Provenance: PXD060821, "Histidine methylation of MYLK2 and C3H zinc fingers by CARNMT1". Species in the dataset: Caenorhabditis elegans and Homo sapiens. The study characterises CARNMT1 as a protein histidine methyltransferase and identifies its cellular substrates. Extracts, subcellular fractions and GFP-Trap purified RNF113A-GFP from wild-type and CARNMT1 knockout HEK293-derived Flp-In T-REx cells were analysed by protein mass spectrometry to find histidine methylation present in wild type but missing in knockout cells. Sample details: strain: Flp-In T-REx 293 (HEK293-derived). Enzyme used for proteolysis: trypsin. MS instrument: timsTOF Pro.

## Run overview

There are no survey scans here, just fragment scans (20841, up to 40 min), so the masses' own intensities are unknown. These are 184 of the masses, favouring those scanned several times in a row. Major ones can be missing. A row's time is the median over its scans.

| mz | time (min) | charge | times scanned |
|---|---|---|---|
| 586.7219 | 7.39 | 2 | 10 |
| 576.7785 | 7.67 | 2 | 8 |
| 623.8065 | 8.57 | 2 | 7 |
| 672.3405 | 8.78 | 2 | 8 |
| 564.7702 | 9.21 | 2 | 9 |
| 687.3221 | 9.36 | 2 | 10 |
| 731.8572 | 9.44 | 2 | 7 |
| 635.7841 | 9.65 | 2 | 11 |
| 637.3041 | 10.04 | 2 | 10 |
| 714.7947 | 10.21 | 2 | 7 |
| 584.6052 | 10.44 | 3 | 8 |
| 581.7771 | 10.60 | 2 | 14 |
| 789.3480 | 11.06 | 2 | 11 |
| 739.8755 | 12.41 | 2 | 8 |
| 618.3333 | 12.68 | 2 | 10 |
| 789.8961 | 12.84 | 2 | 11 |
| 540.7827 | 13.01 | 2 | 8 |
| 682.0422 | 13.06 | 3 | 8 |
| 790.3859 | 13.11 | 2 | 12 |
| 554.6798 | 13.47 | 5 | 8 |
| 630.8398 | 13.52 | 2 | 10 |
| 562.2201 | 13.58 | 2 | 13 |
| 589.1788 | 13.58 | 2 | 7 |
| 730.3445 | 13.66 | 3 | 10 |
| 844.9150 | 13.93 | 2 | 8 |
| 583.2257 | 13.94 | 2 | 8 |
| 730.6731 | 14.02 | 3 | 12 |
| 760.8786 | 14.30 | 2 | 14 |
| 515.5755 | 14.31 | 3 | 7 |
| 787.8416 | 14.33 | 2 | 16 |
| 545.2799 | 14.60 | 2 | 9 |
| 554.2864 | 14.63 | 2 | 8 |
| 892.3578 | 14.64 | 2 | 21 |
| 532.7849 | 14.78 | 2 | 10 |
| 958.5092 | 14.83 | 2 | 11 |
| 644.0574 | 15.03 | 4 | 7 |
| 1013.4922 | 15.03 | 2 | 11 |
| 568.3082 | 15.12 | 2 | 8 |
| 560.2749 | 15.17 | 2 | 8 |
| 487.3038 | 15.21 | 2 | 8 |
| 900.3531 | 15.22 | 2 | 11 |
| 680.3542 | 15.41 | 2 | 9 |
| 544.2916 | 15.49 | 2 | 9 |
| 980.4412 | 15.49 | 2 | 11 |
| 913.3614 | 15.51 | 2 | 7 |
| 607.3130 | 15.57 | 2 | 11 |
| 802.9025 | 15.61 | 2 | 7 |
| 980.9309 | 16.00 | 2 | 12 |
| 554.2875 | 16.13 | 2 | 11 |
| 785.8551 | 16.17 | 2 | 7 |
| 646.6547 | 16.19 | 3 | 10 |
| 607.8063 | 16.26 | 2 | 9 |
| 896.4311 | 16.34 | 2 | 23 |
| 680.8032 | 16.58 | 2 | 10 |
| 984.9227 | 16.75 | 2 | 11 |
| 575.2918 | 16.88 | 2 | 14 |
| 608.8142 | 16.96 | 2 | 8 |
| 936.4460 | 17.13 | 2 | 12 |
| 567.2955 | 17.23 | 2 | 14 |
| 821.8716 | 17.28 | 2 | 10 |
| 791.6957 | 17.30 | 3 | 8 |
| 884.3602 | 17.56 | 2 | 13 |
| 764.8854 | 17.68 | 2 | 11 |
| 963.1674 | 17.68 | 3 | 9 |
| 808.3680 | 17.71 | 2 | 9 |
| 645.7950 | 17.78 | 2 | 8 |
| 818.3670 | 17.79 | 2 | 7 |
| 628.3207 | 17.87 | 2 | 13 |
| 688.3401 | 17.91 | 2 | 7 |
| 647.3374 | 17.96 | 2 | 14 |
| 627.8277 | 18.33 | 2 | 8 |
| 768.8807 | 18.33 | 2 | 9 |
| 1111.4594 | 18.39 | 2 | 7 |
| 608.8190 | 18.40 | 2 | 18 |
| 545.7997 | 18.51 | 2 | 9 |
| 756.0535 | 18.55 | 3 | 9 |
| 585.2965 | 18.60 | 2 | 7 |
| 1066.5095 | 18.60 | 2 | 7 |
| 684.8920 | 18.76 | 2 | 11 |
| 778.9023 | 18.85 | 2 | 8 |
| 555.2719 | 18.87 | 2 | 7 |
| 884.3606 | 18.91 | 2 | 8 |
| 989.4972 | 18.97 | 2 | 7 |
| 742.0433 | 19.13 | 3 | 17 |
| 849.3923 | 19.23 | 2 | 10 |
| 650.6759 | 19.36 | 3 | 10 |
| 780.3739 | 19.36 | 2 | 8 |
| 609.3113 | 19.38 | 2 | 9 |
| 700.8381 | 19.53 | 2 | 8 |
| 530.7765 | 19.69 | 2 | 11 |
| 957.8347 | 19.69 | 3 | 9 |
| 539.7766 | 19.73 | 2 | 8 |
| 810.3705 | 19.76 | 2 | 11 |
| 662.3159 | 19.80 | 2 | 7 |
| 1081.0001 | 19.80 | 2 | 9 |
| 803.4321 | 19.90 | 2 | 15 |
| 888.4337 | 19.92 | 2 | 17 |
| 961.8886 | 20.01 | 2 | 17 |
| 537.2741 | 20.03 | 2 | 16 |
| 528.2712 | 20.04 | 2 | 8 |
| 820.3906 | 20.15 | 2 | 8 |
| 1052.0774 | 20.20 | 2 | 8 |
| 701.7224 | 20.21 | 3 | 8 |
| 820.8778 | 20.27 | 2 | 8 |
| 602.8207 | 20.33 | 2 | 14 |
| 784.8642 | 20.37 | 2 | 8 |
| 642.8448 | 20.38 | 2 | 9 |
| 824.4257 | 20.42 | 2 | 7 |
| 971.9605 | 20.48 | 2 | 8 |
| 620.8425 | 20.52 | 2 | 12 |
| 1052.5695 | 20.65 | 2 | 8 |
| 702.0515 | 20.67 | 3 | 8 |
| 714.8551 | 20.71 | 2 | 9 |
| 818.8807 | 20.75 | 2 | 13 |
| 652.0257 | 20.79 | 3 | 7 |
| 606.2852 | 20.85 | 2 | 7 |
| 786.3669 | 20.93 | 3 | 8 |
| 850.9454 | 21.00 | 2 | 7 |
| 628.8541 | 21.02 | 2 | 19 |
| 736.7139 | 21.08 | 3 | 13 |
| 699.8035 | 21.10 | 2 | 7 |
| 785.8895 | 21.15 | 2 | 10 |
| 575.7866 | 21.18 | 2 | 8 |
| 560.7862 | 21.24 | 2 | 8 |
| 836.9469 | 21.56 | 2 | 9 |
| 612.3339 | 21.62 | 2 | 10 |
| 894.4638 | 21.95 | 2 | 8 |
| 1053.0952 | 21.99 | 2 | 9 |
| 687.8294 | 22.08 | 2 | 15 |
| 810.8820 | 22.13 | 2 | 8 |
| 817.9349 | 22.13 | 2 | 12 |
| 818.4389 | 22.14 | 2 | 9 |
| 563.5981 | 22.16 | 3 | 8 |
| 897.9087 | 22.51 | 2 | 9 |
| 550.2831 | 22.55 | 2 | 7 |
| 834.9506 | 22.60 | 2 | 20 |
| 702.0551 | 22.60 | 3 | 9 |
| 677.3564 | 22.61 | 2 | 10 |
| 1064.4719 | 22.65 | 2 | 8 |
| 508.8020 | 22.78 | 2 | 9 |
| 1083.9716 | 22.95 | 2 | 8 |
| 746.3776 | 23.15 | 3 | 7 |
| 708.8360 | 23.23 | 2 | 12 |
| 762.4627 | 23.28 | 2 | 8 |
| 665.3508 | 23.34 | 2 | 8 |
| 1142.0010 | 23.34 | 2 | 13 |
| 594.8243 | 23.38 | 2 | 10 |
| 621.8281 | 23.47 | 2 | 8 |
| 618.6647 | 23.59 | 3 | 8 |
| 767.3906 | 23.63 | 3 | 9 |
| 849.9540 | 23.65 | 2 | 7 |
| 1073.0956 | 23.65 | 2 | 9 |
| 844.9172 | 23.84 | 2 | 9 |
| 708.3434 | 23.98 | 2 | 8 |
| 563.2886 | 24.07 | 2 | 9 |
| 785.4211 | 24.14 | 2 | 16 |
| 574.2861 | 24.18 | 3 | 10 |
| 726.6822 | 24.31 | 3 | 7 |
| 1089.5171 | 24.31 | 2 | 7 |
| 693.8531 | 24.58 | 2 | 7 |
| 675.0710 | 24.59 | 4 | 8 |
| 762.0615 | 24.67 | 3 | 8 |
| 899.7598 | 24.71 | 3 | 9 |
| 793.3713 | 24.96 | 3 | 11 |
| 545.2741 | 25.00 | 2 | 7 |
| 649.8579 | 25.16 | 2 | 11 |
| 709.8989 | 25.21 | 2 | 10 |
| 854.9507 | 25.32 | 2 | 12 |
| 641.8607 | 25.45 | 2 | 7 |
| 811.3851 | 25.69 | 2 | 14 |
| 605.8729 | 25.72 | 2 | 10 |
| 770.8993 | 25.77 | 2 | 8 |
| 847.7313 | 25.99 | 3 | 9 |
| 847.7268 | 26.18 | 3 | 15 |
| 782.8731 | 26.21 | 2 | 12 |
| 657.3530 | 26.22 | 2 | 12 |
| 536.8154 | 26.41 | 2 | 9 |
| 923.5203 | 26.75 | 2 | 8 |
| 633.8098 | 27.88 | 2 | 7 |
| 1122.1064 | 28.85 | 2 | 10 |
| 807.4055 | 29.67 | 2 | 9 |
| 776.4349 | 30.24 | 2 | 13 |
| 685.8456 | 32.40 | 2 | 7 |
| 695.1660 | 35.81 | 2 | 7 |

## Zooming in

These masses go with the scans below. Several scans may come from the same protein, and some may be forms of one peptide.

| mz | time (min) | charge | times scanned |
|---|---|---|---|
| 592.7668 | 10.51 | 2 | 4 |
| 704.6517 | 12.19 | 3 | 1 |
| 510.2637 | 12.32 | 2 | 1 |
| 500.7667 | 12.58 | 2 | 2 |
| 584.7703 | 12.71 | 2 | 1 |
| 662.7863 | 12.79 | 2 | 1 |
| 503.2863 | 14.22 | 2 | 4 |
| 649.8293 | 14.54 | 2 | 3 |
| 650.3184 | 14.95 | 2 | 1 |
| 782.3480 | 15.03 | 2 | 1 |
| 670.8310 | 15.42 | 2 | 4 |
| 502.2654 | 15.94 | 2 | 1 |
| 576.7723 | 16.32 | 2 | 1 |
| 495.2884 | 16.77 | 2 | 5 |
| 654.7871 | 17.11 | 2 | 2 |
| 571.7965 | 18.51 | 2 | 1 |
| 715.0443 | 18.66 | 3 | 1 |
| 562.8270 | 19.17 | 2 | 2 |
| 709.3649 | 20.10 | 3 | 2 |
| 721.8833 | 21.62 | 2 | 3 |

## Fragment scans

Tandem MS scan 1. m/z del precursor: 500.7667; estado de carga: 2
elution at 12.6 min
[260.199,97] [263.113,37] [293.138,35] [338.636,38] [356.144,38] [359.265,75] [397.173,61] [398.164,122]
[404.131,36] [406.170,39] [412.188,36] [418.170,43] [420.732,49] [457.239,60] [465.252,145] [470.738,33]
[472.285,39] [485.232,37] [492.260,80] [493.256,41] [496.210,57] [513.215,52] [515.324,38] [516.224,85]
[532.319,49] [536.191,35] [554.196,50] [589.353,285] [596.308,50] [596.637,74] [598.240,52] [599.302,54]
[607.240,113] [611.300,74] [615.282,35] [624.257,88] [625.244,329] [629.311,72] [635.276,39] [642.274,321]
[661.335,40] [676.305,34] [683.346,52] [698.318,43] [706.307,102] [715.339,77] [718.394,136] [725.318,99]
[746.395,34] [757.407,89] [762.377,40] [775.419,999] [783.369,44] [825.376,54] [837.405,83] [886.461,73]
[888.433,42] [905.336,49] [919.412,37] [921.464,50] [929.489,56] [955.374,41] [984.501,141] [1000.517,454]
Peak labels: no assignments
Best candidate: unidentified

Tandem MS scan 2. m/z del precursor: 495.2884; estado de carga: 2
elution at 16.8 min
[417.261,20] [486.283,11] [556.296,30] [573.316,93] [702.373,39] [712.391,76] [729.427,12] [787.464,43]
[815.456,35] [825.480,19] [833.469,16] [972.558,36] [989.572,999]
Peak labels:
- parent, 989.57
- y5, 573.32
- y6-NH3, 712.39
- a7, 787.46
- b6, 702.37
- b7, 815.46
- b3, 417.26
- y7-NH3, 825.48
- parent-H2O^2+, 486.28
Best candidate: FIRPMGLR (99%)
From: Ribosome biogenesis protein NSA2 homolog (NSA2, O95478, Homo sapiens)

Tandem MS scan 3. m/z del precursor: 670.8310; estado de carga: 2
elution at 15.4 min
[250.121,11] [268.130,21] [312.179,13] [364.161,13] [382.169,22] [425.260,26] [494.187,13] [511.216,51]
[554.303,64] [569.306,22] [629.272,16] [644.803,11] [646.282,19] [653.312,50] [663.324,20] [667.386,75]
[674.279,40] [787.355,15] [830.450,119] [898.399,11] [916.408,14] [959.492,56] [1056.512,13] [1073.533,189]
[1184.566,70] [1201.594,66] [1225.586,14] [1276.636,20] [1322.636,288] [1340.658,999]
Peak labels:
- parent, 1340.66
- y8, 1073.53
- y6, 830.45
- y5, 667.39
- y9-NH3, 1184.57
- y9, 1201.59
- y4, 554.30
- y7, 959.49
- b4, 511.22
- b5, 674.28
- y3, 425.26
- b3, 382.17
- b2, 268.13
- a5, 646.28
- b6, 787.36
- b7, 916.41
- y2, 312.18
- b4-NH3, 494.19
- y8-NH3, 1056.51
- b3-H2O, 364.16
- b7-H2O, 898.40
- b2-H2O, 250.12
Best candidate: (ac)-PQNEYIELHR (99%)
From: Ribosome biogenesis protein NSA2 homolog (NSA2, O95478, Homo sapiens)

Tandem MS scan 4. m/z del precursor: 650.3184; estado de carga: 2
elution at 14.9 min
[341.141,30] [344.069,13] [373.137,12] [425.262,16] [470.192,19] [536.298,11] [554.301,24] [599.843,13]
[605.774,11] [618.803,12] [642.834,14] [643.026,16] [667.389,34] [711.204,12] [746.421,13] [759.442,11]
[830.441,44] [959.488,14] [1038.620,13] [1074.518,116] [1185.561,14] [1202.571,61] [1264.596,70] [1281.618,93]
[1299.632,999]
Relative to scan 3, this peptide measures about 41.03 Da lighter. Shared peaks include that scan's y3, y4, y5, y6 and y7. Moved by the same mass: that scan's b3 to 341.14, b4 to 470.19.
Peak labels:
- parent, 1299.63
- y8, 1074.52
- y9, 1202.57
- y6, 830.44
- y5, 667.39
- b3, 341.14
- y4, 554.30
- b4, 470.19
- y3, 425.26
- y7, 959.49
- y9-NH3, 1185.56
- y4-H2O, 536.30
Best candidate: PQN(deam)EYIELHR (98%)
From: Ribosome biogenesis protein NSA2 homolog (NSA2, O95478, Homo sapiens)

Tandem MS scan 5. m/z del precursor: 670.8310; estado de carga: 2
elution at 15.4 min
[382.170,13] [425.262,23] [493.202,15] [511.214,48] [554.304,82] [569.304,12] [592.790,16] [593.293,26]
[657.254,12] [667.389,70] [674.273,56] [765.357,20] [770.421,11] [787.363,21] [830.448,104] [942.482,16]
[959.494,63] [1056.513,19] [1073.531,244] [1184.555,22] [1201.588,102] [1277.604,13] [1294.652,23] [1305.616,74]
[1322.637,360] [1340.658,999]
The same precursor as scan 3 and at about the same time. Shared peaks include scan 3's b6, y3, y4, y5, y6, y7, y8 and y9.
Peak labels:
- parent, 1340.66
- y8, 1073.53
- y6, 830.45
- y9, 1201.59
- y4, 554.30
- y5, 667.39
- y7, 959.49
- b5, 674.27
- b4, 511.21
- y3, 425.26
- y9-NH3, 1184.56
- b6, 787.36
- y8-NH3, 1056.51
- y7-NH3, 942.48
- y9-NH3^2+, 592.79
- b4-H2O, 493.20
- b3, 382.17
- b5-NH3, 657.25
Best candidate: (ac)-PQNEYIELHR (99%)
From: Ribosome biogenesis protein NSA2 homolog (NSA2, O95478, Homo sapiens)

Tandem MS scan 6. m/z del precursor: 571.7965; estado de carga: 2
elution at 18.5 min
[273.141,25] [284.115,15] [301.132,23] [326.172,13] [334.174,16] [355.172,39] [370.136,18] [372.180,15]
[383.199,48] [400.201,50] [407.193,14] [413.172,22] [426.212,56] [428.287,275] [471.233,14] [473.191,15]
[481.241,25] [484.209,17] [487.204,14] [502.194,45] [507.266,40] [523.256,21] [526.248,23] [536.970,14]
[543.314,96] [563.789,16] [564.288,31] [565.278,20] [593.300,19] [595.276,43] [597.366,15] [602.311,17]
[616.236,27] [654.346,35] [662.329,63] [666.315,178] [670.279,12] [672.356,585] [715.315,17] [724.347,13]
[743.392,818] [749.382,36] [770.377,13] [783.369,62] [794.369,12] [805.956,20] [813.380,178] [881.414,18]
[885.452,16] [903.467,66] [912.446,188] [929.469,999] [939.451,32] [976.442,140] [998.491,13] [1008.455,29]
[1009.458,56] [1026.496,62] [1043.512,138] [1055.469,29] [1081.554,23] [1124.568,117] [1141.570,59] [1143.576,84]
Peak labels:
- y8, 929.47
- y7, 743.39
- y6, 672.36
- y4, 428.29
- y8-NH3, 912.45
- y9, 1043.51
- y5, 543.31
- y9-NH3, 1026.50
- b3, 400.20
- internal WAED, 502.19
- y6-H2O, 654.35
- internal NW, 301.13
- b6, 715.32
- b4, 471.23
Best candidate: VNWAEDPALK (99%)
From: Centromere protein H (CENPH, Q9H3R5, Homo sapiens)

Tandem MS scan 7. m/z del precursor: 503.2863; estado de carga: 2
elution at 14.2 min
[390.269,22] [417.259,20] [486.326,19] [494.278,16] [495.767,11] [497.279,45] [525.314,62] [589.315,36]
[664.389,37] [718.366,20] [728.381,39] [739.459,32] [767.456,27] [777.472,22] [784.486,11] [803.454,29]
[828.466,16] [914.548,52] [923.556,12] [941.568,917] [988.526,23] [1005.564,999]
Compared with scan 2, this peptide measures about 16.00 Da heavier. Recurring here: scan 2's b3. Shifted by that mass: scan 2's b6 to 718.37, y5 to 589.32.
Peak labels:
- parent, 1005.56
- y5-CH4SO, 525.31
- b4-NH3, 497.28
- y6-NH3, 728.38
- y5, 589.32
- b7-CH4SO, 767.46
- b6, 718.37
- b3, 417.26
- parent-H2O^2+, 494.28
Best candidate: FIRPM(ox)GLR (90%)
From: Ribosome biogenesis protein NSA2 homolog (NSA2, O95478, Homo sapiens)

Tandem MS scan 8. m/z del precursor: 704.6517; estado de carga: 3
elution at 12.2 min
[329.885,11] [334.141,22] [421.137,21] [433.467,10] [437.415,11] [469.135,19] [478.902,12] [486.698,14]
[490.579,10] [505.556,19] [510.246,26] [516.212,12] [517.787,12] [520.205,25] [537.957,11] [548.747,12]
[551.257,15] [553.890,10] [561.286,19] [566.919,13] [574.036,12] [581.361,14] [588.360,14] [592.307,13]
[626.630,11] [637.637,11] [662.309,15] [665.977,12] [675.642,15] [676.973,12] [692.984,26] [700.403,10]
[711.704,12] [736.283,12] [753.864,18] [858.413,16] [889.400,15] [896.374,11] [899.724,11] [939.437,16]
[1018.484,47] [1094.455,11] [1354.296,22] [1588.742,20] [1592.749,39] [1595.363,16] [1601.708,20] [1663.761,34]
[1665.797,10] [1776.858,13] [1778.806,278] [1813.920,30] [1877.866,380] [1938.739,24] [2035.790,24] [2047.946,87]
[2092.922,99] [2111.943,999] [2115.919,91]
Peak labels:
- parent, 2111.94
- y16, 1877.87
- y15, 1778.81
- y8, 1018.48
- y13, 1592.75
- y14, 1663.76
- b5, 520.21
- b3, 334.14
- y16^2+, 939.44
- y17^3+, 675.64
- y4, 551.26
- b7, 736.28
- b10, 1094.46
- y16^3+, 626.63
Best candidate: SM(ox)VDASEEKTPEQIM(ox)QEK (90%)
From: Centromere protein H (CENPH, Q9H3R5, Homo sapiens)

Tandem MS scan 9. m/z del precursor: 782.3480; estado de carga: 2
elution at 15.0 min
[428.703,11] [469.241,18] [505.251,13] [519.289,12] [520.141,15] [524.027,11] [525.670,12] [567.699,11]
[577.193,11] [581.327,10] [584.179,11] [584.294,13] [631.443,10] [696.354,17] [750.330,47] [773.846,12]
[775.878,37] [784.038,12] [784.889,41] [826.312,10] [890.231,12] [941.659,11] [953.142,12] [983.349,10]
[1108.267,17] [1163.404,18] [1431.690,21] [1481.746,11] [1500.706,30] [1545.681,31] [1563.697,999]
Peak labels:
- parent, 1563.70
- b6, 696.35
- parent-NH3^2+, 773.85
- b5, 581.33
Best candidate: (pyro)-QKIDLDSM(ox)ENSER (60%)
From: Centromere protein H (CENPH, Q9H3R5, Homo sapiens), if the peptide is right

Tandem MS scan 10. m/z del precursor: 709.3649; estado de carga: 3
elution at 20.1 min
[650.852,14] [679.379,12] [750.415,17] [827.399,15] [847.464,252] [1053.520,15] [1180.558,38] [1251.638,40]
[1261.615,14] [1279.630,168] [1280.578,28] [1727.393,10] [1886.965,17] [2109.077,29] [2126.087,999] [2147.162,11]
Peak labels:
- parent, 2126.09
- y7, 847.46
- b12, 1279.63
- a12, 1251.64
- b11, 1180.56
- y17, 1886.97
- y6, 750.42
- b12-H2O, 1261.62
- y5, 679.38
Best candidate: (pyro)-QKNDEKTPQGAVPAYLLDR (90%)
From: Ribosome biogenesis protein NSA2 homolog (NSA2, O95478, Homo sapiens)

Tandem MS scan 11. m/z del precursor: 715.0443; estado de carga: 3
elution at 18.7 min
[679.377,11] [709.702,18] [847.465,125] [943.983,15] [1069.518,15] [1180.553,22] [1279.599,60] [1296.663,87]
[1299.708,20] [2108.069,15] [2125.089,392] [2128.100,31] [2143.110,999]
Relative to scan 10, this peptide measures about 17.04 Da heavier. Shared peaks include scan 10's y5 and y7. Shifted by that mass: scan 10's b12 to 1296.66.
Peak labels:
- parent, 2143.11
- y7, 847.47
- b12, 1296.66
- b11-NH3, 1180.55
- y12, 1299.71
- y17^2+, 943.98
- b9, 1069.52
- y5, 679.38
Best candidate: QKNDEKTPQGAVPAYLLDR (90%)
From: Ribosome biogenesis protein NSA2 homolog (NSA2, O95478, Homo sapiens)

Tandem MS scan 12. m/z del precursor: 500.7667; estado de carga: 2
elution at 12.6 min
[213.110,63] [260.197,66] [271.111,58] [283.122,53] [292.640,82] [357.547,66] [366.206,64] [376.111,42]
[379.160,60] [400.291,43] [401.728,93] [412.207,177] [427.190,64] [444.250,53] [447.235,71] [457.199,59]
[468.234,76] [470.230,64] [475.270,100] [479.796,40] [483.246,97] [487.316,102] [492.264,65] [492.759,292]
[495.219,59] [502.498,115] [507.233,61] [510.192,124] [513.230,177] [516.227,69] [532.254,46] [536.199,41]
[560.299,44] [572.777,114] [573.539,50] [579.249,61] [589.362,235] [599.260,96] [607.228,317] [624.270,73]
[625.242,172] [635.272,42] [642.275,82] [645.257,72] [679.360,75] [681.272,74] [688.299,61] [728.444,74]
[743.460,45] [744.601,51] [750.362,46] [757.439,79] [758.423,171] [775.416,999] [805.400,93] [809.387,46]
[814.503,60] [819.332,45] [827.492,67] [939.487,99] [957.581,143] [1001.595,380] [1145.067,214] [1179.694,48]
Peak labels:
- y7, 775.42
- y5, 589.36
- b5, 513.23
- b6-NH3, 625.24
- b6, 642.28
- b6-H2O, 624.27
- y2, 260.20
- parent-NH3^2+, 492.26
- b5-H2O, 495.22
Best candidate: (+26)-AQGETEVLK (90%)
From: Ribosome biogenesis protein NSA2 homolog (NSA2, O95478, Homo sapiens)

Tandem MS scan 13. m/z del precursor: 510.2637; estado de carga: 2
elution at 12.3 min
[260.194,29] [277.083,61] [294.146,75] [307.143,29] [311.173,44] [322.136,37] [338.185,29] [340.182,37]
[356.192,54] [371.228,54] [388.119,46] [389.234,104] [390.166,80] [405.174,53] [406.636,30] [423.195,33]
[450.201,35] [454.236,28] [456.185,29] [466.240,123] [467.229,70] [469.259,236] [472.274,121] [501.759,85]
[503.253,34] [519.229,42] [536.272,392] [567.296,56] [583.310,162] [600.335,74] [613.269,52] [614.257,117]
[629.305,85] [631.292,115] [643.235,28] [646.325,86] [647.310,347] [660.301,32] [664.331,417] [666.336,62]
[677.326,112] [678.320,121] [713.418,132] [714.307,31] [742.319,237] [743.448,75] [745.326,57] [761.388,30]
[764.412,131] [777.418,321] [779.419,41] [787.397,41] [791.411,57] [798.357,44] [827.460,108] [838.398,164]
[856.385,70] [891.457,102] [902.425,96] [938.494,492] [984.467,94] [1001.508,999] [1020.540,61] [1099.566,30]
Peak labels:
- y5, 664.33
- y4, 536.27
- y5-NH3, 647.31
- y6, 777.42
- b6-H2O, 742.32
- y6-CH4SO, 713.42
- b4-H2O, 466.24
- y4-CH4SO, 472.27
- b5-NH3, 614.26
- b5, 631.29
- y7-CH4SO, 827.46
- y3, 389.23
- y7, 891.46
- y5-H2O, 646.33
- internal M(ox)EI, 390.17
- y5-CH4SO, 600.34
- b4-NH3, 467.23
- b7-NH3, 856.39
- y3-H2O, 371.23
- b3, 356.19
- b5-H2O, 613.27
- b3-H2O, 338.19
- y2, 260.19
Best candidate: QNLQM(ox)EIK (99%)
From: Centromere protein H (CENPH, Q9H3R5, Homo sapiens)

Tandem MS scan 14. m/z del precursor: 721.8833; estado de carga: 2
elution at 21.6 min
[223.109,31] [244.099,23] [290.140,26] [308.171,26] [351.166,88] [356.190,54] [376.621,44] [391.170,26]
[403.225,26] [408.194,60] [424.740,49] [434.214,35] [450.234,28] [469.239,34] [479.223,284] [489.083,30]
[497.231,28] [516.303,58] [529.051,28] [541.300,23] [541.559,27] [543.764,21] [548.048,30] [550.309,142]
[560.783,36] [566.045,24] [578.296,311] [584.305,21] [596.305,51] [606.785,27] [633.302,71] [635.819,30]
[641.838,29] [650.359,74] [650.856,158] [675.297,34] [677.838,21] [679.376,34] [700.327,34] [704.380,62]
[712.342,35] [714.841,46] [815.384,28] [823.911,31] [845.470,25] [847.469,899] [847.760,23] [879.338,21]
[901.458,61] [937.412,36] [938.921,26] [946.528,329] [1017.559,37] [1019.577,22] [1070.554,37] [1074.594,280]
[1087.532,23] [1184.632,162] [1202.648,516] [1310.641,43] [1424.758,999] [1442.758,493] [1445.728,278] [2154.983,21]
Peak labels: no assignments
Best candidate: unknown

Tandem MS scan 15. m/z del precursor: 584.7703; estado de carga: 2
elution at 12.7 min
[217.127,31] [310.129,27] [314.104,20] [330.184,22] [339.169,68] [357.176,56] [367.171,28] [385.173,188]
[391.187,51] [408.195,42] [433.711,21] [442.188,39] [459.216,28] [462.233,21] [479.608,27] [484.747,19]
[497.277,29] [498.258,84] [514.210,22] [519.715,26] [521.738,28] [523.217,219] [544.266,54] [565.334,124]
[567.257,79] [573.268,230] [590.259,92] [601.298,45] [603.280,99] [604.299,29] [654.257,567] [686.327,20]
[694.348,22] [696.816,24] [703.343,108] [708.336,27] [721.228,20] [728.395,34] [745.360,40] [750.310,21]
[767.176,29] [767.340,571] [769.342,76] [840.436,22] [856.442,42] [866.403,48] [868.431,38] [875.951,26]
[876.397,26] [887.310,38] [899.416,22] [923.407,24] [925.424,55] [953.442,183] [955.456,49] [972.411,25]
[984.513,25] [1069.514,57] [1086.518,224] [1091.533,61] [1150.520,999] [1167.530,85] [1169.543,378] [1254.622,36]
Peak labels:
- y6, 767.34
- y5, 654.26
- y4, 523.22
- b4-NH3, 385.17
- y8, 953.44
- y6-CH4SO, 703.34
- y5-CH4SO, 590.26
- b5-NH3, 498.26
- y7, 866.40
- y3, 408.20
- y4-CH4SO, 459.22
- y7^2+, 433.71
- y6-NH3, 750.31
Best candidate: QSSVLMDNM(ox)K (99%)
From: Centromere protein H (CENPH, Q9H3R5, Homo sapiens)

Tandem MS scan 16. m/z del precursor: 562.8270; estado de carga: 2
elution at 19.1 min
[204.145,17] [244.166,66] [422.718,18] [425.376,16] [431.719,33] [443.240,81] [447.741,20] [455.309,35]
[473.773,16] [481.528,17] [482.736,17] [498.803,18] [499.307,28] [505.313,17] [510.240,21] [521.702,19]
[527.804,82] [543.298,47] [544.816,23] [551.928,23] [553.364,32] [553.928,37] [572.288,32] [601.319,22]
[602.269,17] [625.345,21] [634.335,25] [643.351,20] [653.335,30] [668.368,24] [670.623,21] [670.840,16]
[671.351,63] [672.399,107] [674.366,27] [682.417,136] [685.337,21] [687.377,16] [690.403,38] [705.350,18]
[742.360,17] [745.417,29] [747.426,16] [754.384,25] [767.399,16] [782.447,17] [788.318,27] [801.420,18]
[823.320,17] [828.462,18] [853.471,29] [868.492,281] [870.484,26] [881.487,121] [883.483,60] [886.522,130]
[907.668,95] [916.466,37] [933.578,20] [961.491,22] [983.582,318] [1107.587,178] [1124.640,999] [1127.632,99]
Peak labels:
- parent, 1124.64
- y7, 868.49
- y6, 682.42
- b8, 881.49
- b4, 443.24
- y2, 244.17
- b6, 671.35
- b5, 572.29
- y5, 553.36
- b6-H2O, 653.34
- y8^2+, 498.80
Best candidate: AGKWEVPLPK (99%)
From: Ribosome biogenesis protein NSA2 homolog (NSA2, O95478, Homo sapiens)

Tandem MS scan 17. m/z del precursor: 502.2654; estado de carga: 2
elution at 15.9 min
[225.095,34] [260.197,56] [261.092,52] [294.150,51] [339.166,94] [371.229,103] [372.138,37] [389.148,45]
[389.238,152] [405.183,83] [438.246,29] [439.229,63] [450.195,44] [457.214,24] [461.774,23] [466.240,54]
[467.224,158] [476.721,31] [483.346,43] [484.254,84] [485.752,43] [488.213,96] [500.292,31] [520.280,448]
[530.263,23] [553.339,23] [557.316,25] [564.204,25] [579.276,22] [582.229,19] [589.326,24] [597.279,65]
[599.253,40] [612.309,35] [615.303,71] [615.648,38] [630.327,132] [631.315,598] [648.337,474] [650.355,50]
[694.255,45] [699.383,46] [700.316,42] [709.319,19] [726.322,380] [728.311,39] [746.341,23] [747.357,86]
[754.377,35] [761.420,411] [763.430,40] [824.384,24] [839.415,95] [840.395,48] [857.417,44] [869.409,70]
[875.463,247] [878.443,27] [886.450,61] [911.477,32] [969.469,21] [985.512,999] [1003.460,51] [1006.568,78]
Relative to scan 13, the neutral mass is about 16.00 Da lighter. Shared peaks include that scan's y2 and y3. Moved by the same mass: that scan's y4 to 520.28, y5 to 648.34, y6 to 761.42, y7 to 875.46.
Peak labels:
- y5-NH3, 631.32
- y5, 648.34
- y4, 520.28
- y6, 761.42
- b6-H2O, 726.32
- y7, 875.46
- b4-NH3, 467.22
- y3, 389.24
- y5-H2O, 630.33
- y3-H2O, 371.23
- b7-H2O, 839.42
- b3-NH3, 339.17
- b4, 484.25
- b5-H2O, 597.28
- y2, 260.20
- b4-H2O, 466.24
- internal ME, 261.09
- b7-NH3, 840.40
- internal QME, 389.15
- b7, 857.42
- b2-H2O, 225.10
Best candidate: QNLQMEIK (99%)
From: Centromere protein H (CENPH, Q9H3R5, Homo sapiens)

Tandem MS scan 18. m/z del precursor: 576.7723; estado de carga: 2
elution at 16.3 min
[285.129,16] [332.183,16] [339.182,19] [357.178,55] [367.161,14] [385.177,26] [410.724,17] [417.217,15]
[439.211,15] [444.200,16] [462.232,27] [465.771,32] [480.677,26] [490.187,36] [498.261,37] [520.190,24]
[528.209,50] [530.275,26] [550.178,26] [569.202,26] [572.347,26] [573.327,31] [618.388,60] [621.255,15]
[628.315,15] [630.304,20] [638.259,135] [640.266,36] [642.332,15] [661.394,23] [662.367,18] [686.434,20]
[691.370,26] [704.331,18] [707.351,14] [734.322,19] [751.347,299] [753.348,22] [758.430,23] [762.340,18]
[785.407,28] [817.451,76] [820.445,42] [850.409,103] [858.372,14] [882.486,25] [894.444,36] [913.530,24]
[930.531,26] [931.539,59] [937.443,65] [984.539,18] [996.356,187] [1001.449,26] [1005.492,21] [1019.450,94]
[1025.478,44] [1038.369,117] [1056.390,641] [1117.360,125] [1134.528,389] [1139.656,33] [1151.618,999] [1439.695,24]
Against scan 15, the neutral mass is about 16.00 Da lighter. Moved by the same mass: that scan's y5 to 638.26, y6 to 751.35, y7 to 850.41, y8 to 937.44.
Peak labels:
- y6, 751.35
- y5, 638.26
- y7, 850.41
- y8, 937.44
- b5-NH3, 498.26
- y4-NH3, 490.19
- b4-NH3, 385.18
- y6-NH3, 734.32
- b6-H2O, 628.32
- b8-NH3, 858.37
Best candidate: QSSVLMDNMK (90%)
From: Centromere protein H (CENPH, Q9H3R5, Homo sapiens)

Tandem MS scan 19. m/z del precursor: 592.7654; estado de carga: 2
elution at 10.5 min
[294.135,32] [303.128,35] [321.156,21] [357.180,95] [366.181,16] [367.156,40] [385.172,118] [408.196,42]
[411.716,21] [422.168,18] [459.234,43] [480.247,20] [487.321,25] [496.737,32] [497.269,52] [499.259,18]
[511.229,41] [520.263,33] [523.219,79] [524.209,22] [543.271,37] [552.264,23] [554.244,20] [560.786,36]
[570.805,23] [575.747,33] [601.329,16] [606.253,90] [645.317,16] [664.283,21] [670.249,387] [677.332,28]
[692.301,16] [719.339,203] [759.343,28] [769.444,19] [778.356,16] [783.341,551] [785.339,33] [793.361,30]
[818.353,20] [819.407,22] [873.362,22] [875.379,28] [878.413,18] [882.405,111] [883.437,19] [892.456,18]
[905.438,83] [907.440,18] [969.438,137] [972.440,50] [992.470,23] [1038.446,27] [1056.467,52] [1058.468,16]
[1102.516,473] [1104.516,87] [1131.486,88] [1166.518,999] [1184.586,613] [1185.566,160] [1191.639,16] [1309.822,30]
Compared with scan 15, the neutral mass is about 15.99 Da heavier. Shared peaks include that scan's y3 and y4. Moved by the same mass: that scan's y5 to 670.25, y6 to 783.34, y7 to 882.41, y8 to 969.44.
Peak labels:
- y6, 783.34
- y5, 670.25
- y6-CH4SO, 719.34
- y8, 969.44
- b4-NH3, 385.17
- y7, 882.41
- y5-CH4SO, 606.25
- y8-CH4SO, 905.44
- y4, 523.22
- b5-H2O, 497.27
- y9, 1056.47
- y3, 408.20
- b3, 303.13
- b7-H2O, 759.34
- y9-H2O, 1038.45
- y9-CH4SO, 992.47
- b8-H2O, 873.36
Best candidate: QSSVLM(ox)DNM(ox)K (99%)
From: Centromere protein H (CENPH, Q9H3R5, Homo sapiens)

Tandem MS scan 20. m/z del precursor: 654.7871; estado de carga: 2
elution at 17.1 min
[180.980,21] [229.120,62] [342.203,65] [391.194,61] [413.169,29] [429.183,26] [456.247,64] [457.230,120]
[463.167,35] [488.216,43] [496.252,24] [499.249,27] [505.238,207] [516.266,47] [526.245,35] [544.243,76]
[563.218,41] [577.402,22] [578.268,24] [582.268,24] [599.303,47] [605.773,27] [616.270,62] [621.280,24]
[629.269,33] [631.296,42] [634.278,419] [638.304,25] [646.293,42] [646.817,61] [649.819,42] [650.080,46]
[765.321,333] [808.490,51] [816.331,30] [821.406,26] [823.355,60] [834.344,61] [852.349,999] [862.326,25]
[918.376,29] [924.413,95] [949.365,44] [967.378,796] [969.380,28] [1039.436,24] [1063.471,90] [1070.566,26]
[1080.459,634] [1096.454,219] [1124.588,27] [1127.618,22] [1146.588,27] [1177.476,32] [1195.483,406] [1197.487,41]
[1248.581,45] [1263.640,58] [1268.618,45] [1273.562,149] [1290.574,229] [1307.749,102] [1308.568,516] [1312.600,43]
Peak labels:
- y7, 852.35
- y8, 967.38
- y9, 1080.46
- parent, 1308.57
- y5, 634.28
- y10, 1195.48
- y6, 765.32
- y4, 505.24
- b4, 457.23
- b3, 342.20
- b2, 229.12
- y5-H2O, 616.27
- y7-H2O, 834.34
- y3, 391.19
- y8-H2O, 949.37
- y4-NH3, 488.22
- b5-H2O, 526.25
- y10-H2O, 1177.48
- b8, 918.38
Best candidate: IDLDSMENSER (99%)
From: Centromere protein H (CENPH, Q9H3R5, Homo sapiens)

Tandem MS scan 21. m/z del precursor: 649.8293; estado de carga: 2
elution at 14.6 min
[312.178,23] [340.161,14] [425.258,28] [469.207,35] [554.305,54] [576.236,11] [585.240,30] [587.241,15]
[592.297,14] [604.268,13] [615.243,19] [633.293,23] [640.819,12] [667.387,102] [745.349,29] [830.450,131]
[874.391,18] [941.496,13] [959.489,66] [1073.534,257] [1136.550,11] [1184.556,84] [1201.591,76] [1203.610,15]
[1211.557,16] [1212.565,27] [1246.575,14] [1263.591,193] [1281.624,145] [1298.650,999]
Compared with scan 4, the neutral mass is about 0.98 Da lighter. Recurring here: scan 4's y3, y4, y5, y6 and y7. Shifted by that mass: that scan's b3 to 340.16, b4 to 469.21, y8 to 1073.53, y9 to 1201.59.
Peak labels:
- parent, 1298.65
- y8, 1073.53
- y6, 830.45
- y5, 667.39
- y9-NH3, 1184.56
- y9, 1201.59
- y7, 959.49
- y4, 554.31
- b4, 469.21
- b6, 745.35
- y3, 425.26
- y2, 312.18
- b5-NH3, 615.24
- b7, 874.39
- y9-H2O^2+, 592.30
- b3, 340.16
- parent-H2O^2+, 640.82
Best candidate: PQNEYIELHR (99%)
From: Ribosome biogenesis protein NSA2 homolog (NSA2, O95478, Homo sapiens)

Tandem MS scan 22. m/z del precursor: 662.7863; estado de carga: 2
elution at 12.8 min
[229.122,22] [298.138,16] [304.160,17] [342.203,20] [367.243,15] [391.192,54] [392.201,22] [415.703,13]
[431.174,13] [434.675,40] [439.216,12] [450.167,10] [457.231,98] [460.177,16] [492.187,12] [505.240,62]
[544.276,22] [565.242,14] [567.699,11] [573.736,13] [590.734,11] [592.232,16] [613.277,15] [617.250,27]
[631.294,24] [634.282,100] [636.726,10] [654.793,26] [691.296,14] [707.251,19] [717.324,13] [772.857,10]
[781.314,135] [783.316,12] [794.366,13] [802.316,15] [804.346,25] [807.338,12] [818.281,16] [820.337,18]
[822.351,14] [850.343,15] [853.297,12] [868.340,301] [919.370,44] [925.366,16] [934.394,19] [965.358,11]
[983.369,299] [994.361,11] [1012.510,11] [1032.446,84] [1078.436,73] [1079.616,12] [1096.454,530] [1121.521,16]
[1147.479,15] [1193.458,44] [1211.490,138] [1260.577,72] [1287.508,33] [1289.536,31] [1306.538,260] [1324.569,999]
Relative to scan 20, the neutral mass is about 16.00 Da heavier. Recurring here: that scan's b2, b3, b4, y3, y4 and y5. Moved by the same mass: scan 20's b8 to 934.39, y6 to 781.31, y7 to 868.34, y8 to 983.37, y9 to 1096.45.
Peak labels:
- parent, 1324.57
- y9, 1096.45
- y7, 868.34
- y8, 983.37
- y10, 1211.49
- y6, 781.31
- y5, 634.28
- b4, 457.23
- y9-H2O, 1078.44
- y4, 505.24
- y3, 391.19
- y8-CH4SO, 919.37
- y10-H2O, 1193.46
- y7^2+, 434.68
- y5-NH3, 617.25
- y7-CH4SO, 804.35
- b2, 229.12
- b3, 342.20
- b8, 934.39
- b7, 820.34
- y2, 304.16
- b7-H2O, 802.32
- y10-CH4SO, 1147.48
- y7-H2O, 850.34
- b6, 691.30
- internal DLDS, 431.17
- b4-H2O, 439.22
- y8^2+, 492.19
- y8-H2O, 965.36
Best candidate: IDLDSM(ox)ENSER (99%)
From: Centromere protein H (CENPH, Q9H3R5, Homo sapiens)

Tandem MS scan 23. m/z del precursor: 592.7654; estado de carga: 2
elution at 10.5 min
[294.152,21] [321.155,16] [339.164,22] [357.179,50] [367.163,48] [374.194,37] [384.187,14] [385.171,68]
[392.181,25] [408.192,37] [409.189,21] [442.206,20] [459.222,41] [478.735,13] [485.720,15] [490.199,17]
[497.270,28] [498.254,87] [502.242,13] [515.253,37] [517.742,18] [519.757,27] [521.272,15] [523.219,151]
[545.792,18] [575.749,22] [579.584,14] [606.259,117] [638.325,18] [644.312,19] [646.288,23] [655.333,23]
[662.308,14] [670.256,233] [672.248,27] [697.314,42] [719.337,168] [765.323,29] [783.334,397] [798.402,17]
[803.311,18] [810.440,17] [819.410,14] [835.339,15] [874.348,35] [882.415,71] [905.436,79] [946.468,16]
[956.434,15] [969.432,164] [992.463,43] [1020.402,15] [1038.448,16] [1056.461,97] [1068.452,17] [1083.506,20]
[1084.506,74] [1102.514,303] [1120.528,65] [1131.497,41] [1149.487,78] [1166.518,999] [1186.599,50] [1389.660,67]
The same precursor as scan 19 and at about the same time. Recurring here: that scan's y3, y4, y5, y6, y7, y8 and y9.
Peak labels:
- y6, 783.33
- y5, 670.26
- y6-CH4SO, 719.34
- y8, 969.43
- y4, 523.22
- y5-CH4SO, 606.26
- y9, 1056.46
- b5-NH3, 498.25
- y8-CH4SO, 905.44
- y7, 882.42
- b4-NH3, 385.17
- y4-CH4SO, 459.22
- y3, 408.19
- b8-NH3, 874.35
- y6-H2O, 765.32
- b5-H2O, 497.27
- y2, 294.15
- b6-H2O, 644.31
- internal LM(ox)DN, 490.20
- y9-H2O, 1038.45
- b9-H2O, 1020.40
- b6, 662.31
- b4-H2O, 384.19
Best candidate: QSSVLM(ox)DNM(ox)K (99%)
From: Centromere protein H (CENPH, Q9H3R5, Homo sapiens)

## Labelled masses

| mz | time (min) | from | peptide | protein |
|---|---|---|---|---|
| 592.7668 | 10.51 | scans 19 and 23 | QSSVLM(ox)DNM(ox)K | CENPH |
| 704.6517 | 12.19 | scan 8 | SM(ox)VDASEEKTPEQIM(ox)QEK | CENPH |
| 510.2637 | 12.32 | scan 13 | QNLQM(ox)EIK | CENPH |
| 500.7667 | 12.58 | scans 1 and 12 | (+26)-AQGETEVLK | NSA2 |
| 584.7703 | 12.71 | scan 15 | QSSVLMDNM(ox)K | CENPH |
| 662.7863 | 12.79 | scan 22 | IDLDSM(ox)ENSER | CENPH |
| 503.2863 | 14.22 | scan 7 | FIRPM(ox)GLR | NSA2 |
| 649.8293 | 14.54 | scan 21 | PQNEYIELHR | NSA2 |
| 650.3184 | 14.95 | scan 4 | PQN(deam)EYIELHR | NSA2 |
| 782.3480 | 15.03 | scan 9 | (pyro)-QKIDLDSM(ox)ENSER (uncertain) | CENPH, if the peptide is right |
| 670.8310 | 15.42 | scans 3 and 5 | (ac)-PQNEYIELHR | NSA2 |
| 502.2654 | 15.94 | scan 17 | QNLQMEIK | CENPH |
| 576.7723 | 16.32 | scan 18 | QSSVLMDNMK | CENPH |
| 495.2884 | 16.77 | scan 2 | FIRPMGLR | NSA2 |
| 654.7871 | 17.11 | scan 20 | IDLDSMENSER | CENPH |
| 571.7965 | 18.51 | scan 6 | VNWAEDPALK | CENPH |
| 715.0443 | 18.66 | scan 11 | QKNDEKTPQGAVPAYLLDR | NSA2 |
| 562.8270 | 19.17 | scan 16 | AGKWEVPLPK | NSA2 |
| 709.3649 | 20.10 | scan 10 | (pyro)-QKNDEKTPQGAVPAYLLDR | NSA2 |
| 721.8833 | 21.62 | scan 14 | no label | - |

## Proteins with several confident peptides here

- Scans 2, 3, 4, 5, 7, 10, 11, 12, 16 and 21: 5 peptides of Ribosome biogenesis protein NSA2 homolog (NSA2, O95478, Homo sapiens). These scans cover residues 2-11, 75-93, 114-123, 126-134 and 170-177 of its 260 residues.
- Scans 6, 8, 13, 15, 17, 18, 19, 20, 22 and 23: 5 peptides of Centromere protein H (CENPH, Q9H3R5, Homo sapiens). These scans cover residues 59-76, 122-131, 184-194, 200-207 and 225-234 of its 247 residues. Scan 9 may belong here too.